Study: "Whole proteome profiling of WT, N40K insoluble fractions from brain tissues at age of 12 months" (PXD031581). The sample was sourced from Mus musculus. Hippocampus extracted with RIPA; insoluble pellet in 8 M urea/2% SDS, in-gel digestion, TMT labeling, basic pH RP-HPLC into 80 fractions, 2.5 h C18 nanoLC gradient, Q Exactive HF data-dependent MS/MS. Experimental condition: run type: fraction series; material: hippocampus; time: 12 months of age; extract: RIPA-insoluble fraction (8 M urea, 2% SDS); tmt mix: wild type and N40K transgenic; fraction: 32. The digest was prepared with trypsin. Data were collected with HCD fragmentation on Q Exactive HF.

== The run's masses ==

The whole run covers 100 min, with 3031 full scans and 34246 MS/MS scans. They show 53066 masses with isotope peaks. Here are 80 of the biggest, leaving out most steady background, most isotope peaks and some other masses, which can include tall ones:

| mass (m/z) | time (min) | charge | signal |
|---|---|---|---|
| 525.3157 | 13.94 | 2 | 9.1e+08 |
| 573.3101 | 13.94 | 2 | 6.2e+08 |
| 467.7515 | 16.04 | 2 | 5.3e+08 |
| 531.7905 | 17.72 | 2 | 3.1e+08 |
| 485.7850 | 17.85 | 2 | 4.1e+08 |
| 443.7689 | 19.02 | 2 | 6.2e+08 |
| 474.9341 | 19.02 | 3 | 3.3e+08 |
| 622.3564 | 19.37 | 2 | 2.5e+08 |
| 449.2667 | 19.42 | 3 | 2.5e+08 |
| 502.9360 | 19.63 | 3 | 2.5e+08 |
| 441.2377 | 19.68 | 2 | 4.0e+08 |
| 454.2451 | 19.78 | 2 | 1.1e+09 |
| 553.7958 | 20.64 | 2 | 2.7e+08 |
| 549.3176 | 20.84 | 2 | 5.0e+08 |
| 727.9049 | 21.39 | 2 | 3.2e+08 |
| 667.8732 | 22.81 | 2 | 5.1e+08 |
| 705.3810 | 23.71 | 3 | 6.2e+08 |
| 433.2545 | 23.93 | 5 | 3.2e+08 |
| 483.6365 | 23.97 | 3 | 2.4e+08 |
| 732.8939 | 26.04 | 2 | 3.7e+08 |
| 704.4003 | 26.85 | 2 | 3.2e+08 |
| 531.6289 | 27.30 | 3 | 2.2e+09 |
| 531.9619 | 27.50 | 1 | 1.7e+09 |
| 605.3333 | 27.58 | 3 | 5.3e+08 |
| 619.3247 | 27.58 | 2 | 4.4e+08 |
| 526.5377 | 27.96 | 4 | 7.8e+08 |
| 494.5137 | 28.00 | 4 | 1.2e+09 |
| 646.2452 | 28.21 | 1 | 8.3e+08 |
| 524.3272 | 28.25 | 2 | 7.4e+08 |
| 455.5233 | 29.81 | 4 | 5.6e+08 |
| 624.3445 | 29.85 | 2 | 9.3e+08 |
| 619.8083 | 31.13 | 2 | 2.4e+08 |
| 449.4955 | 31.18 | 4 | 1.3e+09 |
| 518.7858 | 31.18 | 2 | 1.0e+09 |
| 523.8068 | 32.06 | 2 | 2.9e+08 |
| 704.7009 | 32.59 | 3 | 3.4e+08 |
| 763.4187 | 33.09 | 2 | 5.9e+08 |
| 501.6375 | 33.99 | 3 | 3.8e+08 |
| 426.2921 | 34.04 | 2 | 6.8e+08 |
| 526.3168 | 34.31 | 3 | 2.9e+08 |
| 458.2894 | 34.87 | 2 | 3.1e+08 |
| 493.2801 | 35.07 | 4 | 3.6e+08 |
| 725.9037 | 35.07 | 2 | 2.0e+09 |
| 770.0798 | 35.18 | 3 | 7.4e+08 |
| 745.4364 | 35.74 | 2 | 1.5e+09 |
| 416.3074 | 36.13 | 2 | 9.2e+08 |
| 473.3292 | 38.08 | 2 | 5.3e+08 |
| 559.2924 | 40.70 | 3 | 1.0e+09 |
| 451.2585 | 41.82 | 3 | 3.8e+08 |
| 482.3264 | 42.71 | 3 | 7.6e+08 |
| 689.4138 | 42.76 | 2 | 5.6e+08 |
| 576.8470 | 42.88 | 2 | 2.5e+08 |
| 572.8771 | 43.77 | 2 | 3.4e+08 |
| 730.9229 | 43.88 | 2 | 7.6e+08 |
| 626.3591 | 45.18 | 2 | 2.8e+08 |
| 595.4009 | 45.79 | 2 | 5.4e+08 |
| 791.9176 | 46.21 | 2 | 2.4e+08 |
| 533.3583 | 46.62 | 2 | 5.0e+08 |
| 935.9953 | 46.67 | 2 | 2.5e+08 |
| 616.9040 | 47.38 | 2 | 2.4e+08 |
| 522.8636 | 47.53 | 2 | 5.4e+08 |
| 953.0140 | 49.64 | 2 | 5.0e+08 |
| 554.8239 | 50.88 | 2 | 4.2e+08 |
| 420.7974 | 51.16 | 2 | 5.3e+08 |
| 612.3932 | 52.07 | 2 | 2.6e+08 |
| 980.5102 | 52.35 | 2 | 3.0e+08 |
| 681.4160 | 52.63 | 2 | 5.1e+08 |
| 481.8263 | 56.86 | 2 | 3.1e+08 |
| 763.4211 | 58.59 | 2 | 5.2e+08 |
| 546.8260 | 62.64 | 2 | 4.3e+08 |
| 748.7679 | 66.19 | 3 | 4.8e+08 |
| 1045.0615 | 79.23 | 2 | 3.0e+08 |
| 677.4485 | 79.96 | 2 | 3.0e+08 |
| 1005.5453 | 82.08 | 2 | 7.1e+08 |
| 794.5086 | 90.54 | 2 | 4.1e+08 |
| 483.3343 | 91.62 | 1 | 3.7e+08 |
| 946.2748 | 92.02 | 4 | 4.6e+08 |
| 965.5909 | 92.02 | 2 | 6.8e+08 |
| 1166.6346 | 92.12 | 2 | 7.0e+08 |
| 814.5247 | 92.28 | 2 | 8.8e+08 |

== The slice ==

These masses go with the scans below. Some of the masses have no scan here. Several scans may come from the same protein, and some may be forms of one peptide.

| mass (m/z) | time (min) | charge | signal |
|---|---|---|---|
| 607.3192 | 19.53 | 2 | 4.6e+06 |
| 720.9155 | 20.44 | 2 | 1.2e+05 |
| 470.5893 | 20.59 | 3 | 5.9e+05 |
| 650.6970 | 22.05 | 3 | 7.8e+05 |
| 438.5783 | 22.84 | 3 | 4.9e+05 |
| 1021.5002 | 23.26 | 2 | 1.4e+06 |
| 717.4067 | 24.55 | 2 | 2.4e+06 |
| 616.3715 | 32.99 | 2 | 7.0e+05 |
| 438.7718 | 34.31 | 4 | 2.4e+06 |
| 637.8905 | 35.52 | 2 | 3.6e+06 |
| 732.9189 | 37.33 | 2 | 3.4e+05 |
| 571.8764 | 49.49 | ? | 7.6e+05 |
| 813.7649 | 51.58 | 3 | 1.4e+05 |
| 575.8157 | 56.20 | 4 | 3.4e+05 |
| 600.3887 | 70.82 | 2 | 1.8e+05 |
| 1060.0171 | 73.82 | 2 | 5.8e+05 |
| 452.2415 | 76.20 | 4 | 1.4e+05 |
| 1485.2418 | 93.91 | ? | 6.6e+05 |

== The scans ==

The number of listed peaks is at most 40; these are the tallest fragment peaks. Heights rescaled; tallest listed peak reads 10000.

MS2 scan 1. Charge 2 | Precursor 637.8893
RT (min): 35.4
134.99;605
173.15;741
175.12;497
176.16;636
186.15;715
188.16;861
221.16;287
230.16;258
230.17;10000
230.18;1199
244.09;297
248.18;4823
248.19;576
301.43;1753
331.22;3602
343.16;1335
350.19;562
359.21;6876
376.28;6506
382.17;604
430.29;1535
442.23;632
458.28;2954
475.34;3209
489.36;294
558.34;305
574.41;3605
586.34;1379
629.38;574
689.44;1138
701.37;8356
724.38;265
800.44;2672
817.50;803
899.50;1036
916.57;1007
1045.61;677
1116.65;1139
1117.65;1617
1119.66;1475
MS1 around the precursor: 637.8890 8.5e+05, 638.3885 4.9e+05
Annotation: {"y1": 376.28, "y2": 475.34, "y3": 574.41, "y4": 689.44, "y5": 817.50, "y6": 916.57, "b1": 359.21, "b2": 458.28, "b3": 586.34, "b4": 701.37, "b5": 800.44, "b6": 899.50, "a1": 331.22, "a2": 430.29, "a3": 558.34, "precursor-NH3++": 629.38, "internal QD": 244.09, "internal VQD": 343.16, "internal VQDV": 442.23, "tag ion": 230.17}
Suggested sequence: [TMT6plex]-EVQDVVK[TMT6plex] [secure]

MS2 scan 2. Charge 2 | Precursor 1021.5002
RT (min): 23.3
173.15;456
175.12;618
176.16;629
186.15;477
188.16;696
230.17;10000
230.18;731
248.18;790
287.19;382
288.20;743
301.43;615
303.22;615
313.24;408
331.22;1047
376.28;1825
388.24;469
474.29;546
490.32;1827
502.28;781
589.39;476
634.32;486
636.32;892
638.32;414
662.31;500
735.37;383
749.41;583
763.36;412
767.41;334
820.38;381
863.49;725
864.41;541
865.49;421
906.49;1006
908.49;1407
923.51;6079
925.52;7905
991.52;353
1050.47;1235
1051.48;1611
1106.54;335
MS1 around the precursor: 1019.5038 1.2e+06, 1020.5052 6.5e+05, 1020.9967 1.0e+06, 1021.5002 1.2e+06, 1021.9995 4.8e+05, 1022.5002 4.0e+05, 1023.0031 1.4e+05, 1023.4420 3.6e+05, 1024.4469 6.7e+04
Annotation: {"y1": 376.28, "y2": 490.32, "y3": 589.39, "y6": 991.52, "y7": 1106.54, "b1": 331.22, "b2": 388.24, "b3": 502.28, "b4": 662.31, "b5": 763.36, "b6": 864.41, "b8": 1050.47, "a1": 303.22, "a3": 474.29, "a4": 634.32, "a5": 735.37, "tag ion": 230.17, "b8 M+1": 1051.48}
Suggested sequence: [TMT6plex]-TGNC[Carbamidomethyl]TTADQNC[Carbamidomethyl]VNK[TMT6plex] as its M+1 isotope [secure]

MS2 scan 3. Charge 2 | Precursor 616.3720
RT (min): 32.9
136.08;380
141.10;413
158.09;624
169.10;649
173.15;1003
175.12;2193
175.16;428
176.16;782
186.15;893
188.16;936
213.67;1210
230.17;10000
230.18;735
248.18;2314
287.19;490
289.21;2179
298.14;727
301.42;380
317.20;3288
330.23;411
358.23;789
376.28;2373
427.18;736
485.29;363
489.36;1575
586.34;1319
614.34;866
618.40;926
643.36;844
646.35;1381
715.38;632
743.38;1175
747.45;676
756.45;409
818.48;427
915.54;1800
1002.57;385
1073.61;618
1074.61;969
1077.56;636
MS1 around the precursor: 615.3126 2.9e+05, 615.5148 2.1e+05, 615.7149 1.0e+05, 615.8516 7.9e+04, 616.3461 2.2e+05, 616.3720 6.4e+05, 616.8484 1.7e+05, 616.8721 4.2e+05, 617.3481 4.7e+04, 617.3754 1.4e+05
Annotation: {"y1": 376.28, "y2": 489.36, "y3": 618.40, "y4": 747.45, "y5": 818.48, "y6": 915.54, "b1": 317.20, "b3": 485.29, "b4": 614.34, "b5": 743.38, "a1": 289.21, "a5": 715.38, "internal PAE": 298.14, "internal PAEE": 427.18, "tag ion": 230.17}
Suggested sequence: [TMT6plex]-SPAEELK[TMT6plex] [secure]
Probable second peptide in the scan: [TMT6plex]-QLDGITAER [z=2] - y1 175.12, b3 586.34, b4 643.36, y6 646.35, b5 756.45

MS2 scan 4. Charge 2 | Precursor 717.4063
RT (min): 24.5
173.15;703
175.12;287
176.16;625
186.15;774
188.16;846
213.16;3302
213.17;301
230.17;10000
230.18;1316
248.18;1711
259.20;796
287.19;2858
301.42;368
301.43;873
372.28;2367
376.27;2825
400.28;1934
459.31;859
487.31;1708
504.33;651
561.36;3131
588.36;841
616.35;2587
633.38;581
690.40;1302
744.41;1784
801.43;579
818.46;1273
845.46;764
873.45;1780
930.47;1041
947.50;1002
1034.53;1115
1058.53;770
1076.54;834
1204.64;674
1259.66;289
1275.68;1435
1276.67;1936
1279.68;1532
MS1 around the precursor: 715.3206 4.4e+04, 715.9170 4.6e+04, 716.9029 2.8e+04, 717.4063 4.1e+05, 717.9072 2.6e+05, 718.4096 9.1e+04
Annotation: {"y1": 376.27, "y2": 504.33, "y3": 561.36, "y4": 690.40, "y5": 818.46, "y6": 947.50, "y7": 1034.53, "b1": 287.19, "b2": 400.28, "b3": 487.31, "b4": 616.35, "b5": 744.41, "b6": 873.45, "b7": 930.47, "b8": 1058.53, "y5-NH3": 801.43, "a1": 259.20, "a2": 372.28, "a3": 459.31, "a4": 588.36, "a6": 845.46, "tag ion": 230.17}
Suggested sequence: [TMT6plex]-GLSEQEGQK[TMT6plex] [secure]

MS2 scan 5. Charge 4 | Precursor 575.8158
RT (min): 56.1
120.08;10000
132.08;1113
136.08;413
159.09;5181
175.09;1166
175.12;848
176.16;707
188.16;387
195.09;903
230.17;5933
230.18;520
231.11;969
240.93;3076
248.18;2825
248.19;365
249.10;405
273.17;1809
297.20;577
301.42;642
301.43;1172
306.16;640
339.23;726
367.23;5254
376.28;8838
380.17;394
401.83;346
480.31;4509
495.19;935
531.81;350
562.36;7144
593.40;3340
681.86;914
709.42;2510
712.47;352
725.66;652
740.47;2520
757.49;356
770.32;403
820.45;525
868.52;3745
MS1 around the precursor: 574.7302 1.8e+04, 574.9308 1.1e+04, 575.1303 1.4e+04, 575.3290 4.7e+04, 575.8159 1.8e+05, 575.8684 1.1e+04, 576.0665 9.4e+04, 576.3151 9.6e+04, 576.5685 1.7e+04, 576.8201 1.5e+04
Annotation: {"y1": 376.28, "y2": 562.36, "y3": 709.42, "b1": 367.23, "b2": 480.31, "b3": 593.40, "b3++": 297.20, "b4": 740.47, "b5": 868.52, "b7++": 531.81, "b10++": 681.86, "y2-NH3++": 273.17, "y4-NH3": 820.45, "a1": 339.23, "a4": 712.47, "internal HG": 195.09, "internal QHGG": 380.17, "Imm-F": 120.08, "Imm-W": 159.09, "tag ion": 230.17}
Suggested sequence: [TMT6plex]-HILFQHGGQDTQFWK[TMT6plex] [secure]

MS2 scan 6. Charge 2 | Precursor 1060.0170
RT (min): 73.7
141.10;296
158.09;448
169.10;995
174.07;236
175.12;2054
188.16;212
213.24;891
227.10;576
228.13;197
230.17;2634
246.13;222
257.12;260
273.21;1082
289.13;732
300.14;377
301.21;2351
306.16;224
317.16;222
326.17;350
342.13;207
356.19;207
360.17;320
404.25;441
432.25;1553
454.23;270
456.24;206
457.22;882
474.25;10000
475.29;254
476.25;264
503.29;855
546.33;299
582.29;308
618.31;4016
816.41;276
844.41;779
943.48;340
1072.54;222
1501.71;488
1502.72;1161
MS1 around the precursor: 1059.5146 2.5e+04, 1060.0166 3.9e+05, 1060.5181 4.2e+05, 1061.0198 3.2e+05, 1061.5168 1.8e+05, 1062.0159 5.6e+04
Annotation: {"y1": 175.12, "y2": 306.16, "y4": 474.25, "y13": 1501.71, "b1": 301.21, "b2": 432.25, "b3": 503.29, "b4": 618.31, "b6": 844.41, "b7": 943.48, "y1-NH3": 158.09, "y2-NH3": 289.13, "y3-NH3": 360.17, "y4-H2O": 456.24, "y4-NH3": 457.22, "a1": 273.21, "a2": 404.25, "a3": 475.29, "a6": 816.41, "internal PA-CO": 141.10, "internal PA": 169.10, "internal PE": 227.10, "internal VQ": 228.13, "internal QQ": 257.12, "internal PAM": 300.14, "internal PEV": 326.17, "internal DPE": 342.13, "internal VQQ": 356.19, "internal PEVQ": 454.23, "internal PEVQQ": 582.29, "tag ion": 230.17}
Suggested sequence: [TMT6plex]-AMADPEVQQIMSDPAMR [secure]

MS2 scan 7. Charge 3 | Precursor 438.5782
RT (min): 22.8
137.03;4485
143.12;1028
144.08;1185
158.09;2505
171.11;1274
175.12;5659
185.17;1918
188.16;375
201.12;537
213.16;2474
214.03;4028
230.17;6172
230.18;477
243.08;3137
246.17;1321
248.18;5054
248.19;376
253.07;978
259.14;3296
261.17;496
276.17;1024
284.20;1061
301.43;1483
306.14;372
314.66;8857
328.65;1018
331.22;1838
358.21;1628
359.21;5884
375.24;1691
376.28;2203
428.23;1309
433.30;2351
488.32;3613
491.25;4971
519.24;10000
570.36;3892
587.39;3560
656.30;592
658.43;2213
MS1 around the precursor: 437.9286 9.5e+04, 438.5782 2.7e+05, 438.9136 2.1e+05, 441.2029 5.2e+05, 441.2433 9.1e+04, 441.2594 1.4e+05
Annotation: {"y1": 175.12, "y2": 276.17, "y3": 375.24, "y4": 488.32, "y5": 587.39, "y6": 658.43, "b1": 359.21, "b2": 519.24, "b3": 656.30, "b3++": 328.65, "y1-NH3": 158.09, "y2-NH3": 259.14, "y3-NH3": 358.21, "y5-NH3": 570.36, "a1": 331.22, "a2": 491.25, "internal AV-CO": 143.12, "internal AV": 171.11, "internal VL-CO": 185.17, "internal VT": 201.12, "internal VL": 213.16, "internal AVL": 284.20, "tag ion": 230.17}
Suggested sequence: [TMT6plex]-EC[Carbamidomethyl]HAVLVTR [secure]

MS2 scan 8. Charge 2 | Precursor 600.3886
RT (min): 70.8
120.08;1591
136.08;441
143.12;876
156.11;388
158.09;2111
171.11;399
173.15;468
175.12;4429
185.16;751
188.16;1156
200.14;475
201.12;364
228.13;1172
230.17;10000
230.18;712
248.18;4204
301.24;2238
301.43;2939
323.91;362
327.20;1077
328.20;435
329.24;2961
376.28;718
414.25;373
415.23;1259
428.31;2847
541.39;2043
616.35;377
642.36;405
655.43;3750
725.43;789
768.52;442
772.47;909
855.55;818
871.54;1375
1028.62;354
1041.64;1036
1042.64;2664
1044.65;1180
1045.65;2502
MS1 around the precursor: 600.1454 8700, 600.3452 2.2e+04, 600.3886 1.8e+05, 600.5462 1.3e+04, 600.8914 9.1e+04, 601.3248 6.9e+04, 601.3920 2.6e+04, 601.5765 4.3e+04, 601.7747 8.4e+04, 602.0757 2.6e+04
Annotation: {"y1": 175.12, "y7": 772.47, "y8": 871.54, "b1": 329.24, "b2": 428.31, "b3": 541.39, "b4": 655.43, "b5": 768.52, "b6": 855.55, "y1-NH3": 158.09, "y3-NH3": 328.20, "y4-H2O": 414.25, "y4-NH3": 415.23, "y6-NH3": 642.36, "a1": 301.24, "internal GL-CO": 143.12, "internal GL": 171.11, "internal IN-CO": 200.14, "internal IS": 201.12, "internal IN": 228.13, "internal VIN": 327.20, "tag ion": 230.17}
Suggested sequence: [TMT6plex]-VVINISGLR [secure]

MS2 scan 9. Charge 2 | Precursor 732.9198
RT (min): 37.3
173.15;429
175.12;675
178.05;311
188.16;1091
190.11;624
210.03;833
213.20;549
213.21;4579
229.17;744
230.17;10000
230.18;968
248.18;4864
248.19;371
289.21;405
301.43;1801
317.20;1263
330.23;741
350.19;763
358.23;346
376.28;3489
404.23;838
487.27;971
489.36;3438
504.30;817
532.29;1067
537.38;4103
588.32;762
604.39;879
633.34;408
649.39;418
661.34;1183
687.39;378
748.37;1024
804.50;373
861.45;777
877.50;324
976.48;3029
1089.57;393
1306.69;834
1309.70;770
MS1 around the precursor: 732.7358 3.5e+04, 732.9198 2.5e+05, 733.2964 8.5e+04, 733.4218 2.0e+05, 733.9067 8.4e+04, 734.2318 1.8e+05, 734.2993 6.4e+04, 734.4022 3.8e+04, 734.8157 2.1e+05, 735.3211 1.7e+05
Annotation: {"y1": 376.28, "y2": 489.36, "y3": 604.39, "y5": 804.50, "b1": 317.20, "b2": 404.23, "b3": 532.29, "b4": 661.34, "b5": 748.37, "b6": 861.45, "b7": 976.48, "b8": 1089.57, "a1": 289.21, "a3": 504.30, "a4": 633.34, "tag ion": 230.17}
Suggested sequence: [TMT6plex]-SSQESLDIK[TMT6plex] [secure]

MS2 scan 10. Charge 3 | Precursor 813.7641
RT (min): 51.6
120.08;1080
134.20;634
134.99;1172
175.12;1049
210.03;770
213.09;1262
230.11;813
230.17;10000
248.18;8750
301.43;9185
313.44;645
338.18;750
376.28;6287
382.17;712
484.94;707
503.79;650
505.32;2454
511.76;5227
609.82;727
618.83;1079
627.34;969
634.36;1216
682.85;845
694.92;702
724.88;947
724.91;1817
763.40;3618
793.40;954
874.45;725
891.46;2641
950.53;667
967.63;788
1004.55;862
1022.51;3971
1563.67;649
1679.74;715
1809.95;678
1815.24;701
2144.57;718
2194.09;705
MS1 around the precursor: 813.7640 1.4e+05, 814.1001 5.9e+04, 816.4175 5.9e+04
Annotation: {"y1": 376.28, "y2": 505.32, "y3": 634.36, "y4": 763.40, "y5": 891.46, "y6": 1004.55, "b7": 1022.51, "b7++": 511.76, "b9++": 618.83, "b10++": 682.85, "b5-NH3": 793.40, "b9-H2O++": 609.82, "tag ion": 230.17}
Suggested sequence: [TMT6plex]-RSYSSPDITQALQEEEK[TMT6plex] [secure]

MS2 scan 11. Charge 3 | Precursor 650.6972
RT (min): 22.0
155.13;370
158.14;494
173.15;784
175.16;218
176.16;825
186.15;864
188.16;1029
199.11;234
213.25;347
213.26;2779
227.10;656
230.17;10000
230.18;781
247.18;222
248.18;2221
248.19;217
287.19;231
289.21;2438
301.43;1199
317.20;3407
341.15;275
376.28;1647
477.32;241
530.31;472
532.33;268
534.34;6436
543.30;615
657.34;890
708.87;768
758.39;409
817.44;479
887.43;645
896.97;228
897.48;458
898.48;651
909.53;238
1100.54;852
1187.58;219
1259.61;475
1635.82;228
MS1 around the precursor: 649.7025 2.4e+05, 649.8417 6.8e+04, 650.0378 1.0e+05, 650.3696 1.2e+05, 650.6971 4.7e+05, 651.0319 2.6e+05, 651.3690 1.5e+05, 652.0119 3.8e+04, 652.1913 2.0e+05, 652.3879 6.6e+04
Annotation: {"y1": 376.28, "y2": 477.32, "y3": 534.34, "y6++": 532.33, "y11++": 817.44, "b1": 317.20, "b3": 543.30, "b4": 657.34, "b5": 758.39, "b6": 887.43, "b9++": 708.87, "a1": 289.21, "internal PEN": 341.15, "internal GK[TMT6plex]D": 530.31, "tag ion": 230.17}
Suggested sequence: [TMT6plex]-SPENTEGK[TMT6plex]DGTK[TMT6plex] [secure]

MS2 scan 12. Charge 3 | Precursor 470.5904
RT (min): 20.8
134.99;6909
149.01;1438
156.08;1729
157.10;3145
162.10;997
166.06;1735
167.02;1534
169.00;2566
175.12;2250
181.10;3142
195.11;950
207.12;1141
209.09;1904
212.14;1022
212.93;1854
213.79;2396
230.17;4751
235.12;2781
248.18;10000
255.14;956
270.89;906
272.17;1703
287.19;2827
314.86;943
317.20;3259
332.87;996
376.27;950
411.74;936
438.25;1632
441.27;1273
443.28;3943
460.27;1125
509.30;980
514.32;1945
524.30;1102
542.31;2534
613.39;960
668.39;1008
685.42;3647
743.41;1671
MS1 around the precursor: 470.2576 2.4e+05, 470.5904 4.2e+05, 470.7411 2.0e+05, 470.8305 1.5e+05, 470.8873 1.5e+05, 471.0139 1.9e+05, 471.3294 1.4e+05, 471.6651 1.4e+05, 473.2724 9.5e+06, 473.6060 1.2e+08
Annotation: {"y1": 156.08, "b1": 287.19, "b3": 441.27, "b4": 542.31, "b4-H2O": 524.30, "a4": 514.32, "tag ion": 230.17}
Suggested sequence: [TMT6plex]-GPGTVPPGPGHAH [uncertain]

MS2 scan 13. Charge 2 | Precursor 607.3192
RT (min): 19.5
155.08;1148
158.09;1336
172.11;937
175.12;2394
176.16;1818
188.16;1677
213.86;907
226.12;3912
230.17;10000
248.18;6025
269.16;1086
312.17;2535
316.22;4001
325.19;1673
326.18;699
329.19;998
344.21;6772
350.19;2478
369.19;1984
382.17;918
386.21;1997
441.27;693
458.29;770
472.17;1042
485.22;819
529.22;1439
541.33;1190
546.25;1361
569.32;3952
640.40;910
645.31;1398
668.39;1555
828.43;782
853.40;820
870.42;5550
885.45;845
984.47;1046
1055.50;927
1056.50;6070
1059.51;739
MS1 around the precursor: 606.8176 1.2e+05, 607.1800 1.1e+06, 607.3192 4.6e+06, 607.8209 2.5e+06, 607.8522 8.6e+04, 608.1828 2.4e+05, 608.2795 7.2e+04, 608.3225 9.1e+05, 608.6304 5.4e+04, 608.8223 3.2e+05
Annotation: {"y1": 175.12, "y3": 329.19, "y4": 386.21, "y5": 546.25, "y6": 645.31, "y8": 870.42, "b1": 344.21, "b2": 441.27, "b3": 569.32, "b4": 668.39, "b5": 828.43, "b6": 885.45, "y1-NH3": 158.09, "y3-NH3": 312.17, "y4-NH3": 369.19, "y5-NH3": 529.22, "y8-NH3": 853.40, "a1": 316.22, "a3": 541.33, "a4": 640.40, "internal GP": 155.08, "internal PQ": 226.12, "internal PQV": 325.19, "internal PQVC[Carbamidomethyl]": 485.22, "tag ion": 230.17}
Suggested sequence: [TMT6plex]-NPQVC[Carbamidomethyl]GPGR [secure]

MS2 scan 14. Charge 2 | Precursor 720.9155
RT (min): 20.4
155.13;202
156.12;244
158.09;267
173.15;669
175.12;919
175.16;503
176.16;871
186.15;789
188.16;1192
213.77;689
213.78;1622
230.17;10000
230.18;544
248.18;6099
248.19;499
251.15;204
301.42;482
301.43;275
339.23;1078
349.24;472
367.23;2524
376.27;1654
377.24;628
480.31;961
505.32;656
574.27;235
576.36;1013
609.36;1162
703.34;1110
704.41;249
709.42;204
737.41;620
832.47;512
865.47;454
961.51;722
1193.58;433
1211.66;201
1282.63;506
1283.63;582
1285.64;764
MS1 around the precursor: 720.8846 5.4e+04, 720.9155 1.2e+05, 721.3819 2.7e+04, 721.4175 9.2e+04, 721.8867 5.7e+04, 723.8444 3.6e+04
Annotation: {"y1": 376.27, "y2": 505.32, "y3": 576.36, "y4": 704.41, "y5": 832.47, "y6": 961.51, "b1": 367.23, "b2": 480.31, "b3": 609.36, "b4": 737.41, "b5": 865.47, "a1": 339.23, "a4": 709.42, "tag ion": 230.17}
Suggested sequence: [TMT6plex]-HLEQQAEK[TMT6plex] [secure]

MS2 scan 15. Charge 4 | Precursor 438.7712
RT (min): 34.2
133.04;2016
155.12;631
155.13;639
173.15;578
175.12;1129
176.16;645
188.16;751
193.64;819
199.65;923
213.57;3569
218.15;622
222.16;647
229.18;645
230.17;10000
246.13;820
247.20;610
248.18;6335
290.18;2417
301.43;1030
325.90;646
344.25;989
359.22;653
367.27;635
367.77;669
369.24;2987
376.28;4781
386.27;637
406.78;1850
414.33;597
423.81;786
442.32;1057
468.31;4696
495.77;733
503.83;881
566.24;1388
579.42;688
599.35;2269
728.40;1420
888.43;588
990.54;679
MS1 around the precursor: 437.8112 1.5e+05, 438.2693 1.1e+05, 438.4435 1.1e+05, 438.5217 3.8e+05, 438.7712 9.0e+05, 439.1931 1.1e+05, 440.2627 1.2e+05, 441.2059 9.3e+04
Annotation: {"y1": 376.28, "y2++": 367.27, "y3++": 423.81, "y4++": 503.83, "b1": 386.27, "b1++": 193.64, "b2-NH3": 468.31, "b3-NH3": 599.35, "b4-NH3": 728.40, "b5-NH3": 888.43, "Imm-C(cam)": 133.04, "tag ion": 230.17, "y2++ M+1": 367.77}
Suggested sequence: [TMT6plex]-RVMEC[Carbamidomethyl]LK[TMT6plex]K[TMT6plex] as its M+1 isotope [secure]

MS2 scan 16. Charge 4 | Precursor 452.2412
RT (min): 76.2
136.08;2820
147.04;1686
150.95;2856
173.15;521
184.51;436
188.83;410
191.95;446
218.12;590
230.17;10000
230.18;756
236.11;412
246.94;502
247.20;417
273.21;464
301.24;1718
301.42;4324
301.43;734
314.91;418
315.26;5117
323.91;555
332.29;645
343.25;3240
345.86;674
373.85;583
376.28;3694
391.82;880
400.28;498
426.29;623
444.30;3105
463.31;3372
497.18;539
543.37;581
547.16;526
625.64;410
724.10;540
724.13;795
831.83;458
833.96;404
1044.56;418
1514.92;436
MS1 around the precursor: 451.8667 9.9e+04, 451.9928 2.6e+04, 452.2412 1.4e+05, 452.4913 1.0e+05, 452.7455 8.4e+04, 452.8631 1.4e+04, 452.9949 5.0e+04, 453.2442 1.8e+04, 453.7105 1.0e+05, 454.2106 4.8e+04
Annotation: no assignments
Suggested sequence: unidentified

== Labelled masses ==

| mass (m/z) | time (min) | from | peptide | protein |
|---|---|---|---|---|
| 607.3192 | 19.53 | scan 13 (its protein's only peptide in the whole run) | [TMT6plex]-NPQVC[Carbamidomethyl]GPGR | Ltbp4 (rests on one peptide) |
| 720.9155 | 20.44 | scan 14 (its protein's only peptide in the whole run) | [TMT6plex]-HLEQQAEK[TMT6plex] | Gigyf2 (rests on one peptide) |
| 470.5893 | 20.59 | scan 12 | [TMT6plex]-GPGTVPPGPGHAH (uncertain) | Adgrb2, if the peptide is right |
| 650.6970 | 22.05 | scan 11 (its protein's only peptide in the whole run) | [TMT6plex]-SPENTEGK[TMT6plex]DGTK[TMT6plex] | Hmgn3 (rests on one peptide) |
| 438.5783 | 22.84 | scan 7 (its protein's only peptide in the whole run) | [TMT6plex]-EC[Carbamidomethyl]HAVLVTR | Tmem130 (rests on one peptide) |
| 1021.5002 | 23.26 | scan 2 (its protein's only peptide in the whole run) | [TMT6plex]-TGNC[Carbamidomethyl]TTADQNC[Carbamidomethyl]VNK[TMT6plex] as its M+1 isotope | Kcna1 (rests on one peptide) |
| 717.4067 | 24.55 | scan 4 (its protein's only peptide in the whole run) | [TMT6plex]-GLSEQEGQK[TMT6plex] | Gpc1 (rests on one peptide) |
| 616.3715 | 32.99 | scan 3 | [TMT6plex]-SPAEELK[TMT6plex] | Rps6kc1 |
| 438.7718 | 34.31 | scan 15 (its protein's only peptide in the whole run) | [TMT6plex]-RVMEC[Carbamidomethyl]LK[TMT6plex]K[TMT6plex] as its M+1 isotope | Vps35 (rests on one peptide) |
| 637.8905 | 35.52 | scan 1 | [TMT6plex]-EVQDVVK[TMT6plex] | Adgrb2 |
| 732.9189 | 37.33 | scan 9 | [TMT6plex]-SSQESLDIK[TMT6plex] | Rps6kc1 |
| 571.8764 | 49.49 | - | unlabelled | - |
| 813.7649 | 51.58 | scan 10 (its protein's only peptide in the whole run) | [TMT6plex]-RSYSSPDITQALQEEEK[TMT6plex] | Usp8 (rests on one peptide) |
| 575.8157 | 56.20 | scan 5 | [TMT6plex]-HILFQHGGQDTQFWK[TMT6plex] | Fbxo6 |
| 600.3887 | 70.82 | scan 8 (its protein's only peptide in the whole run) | [TMT6plex]-VVINISGLR | Kcna1 (or a close relative) (rests on one peptide) |
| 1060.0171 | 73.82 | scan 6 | [TMT6plex]-AMADPEVQQIMSDPAMR | Stip1 |
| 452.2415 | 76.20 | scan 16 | unlabelled | - |
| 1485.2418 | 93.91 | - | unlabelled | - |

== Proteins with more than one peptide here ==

- Scans 2 and 8: 2 peptides of Potassium voltage-gated channel subfamily A member 1 (Kcna1, P16388). These scans cover residues 39-47 and 475-488 of its 495 residues. 1 of the peptides could also come from a close relative.
- Scans 3 and 9: 2 peptides of Ribosomal protein S6 kinase delta-1 (Rps6kc1, Q8BLK9). These scans cover residues 331-337 and 422-430 of its 1056 residues.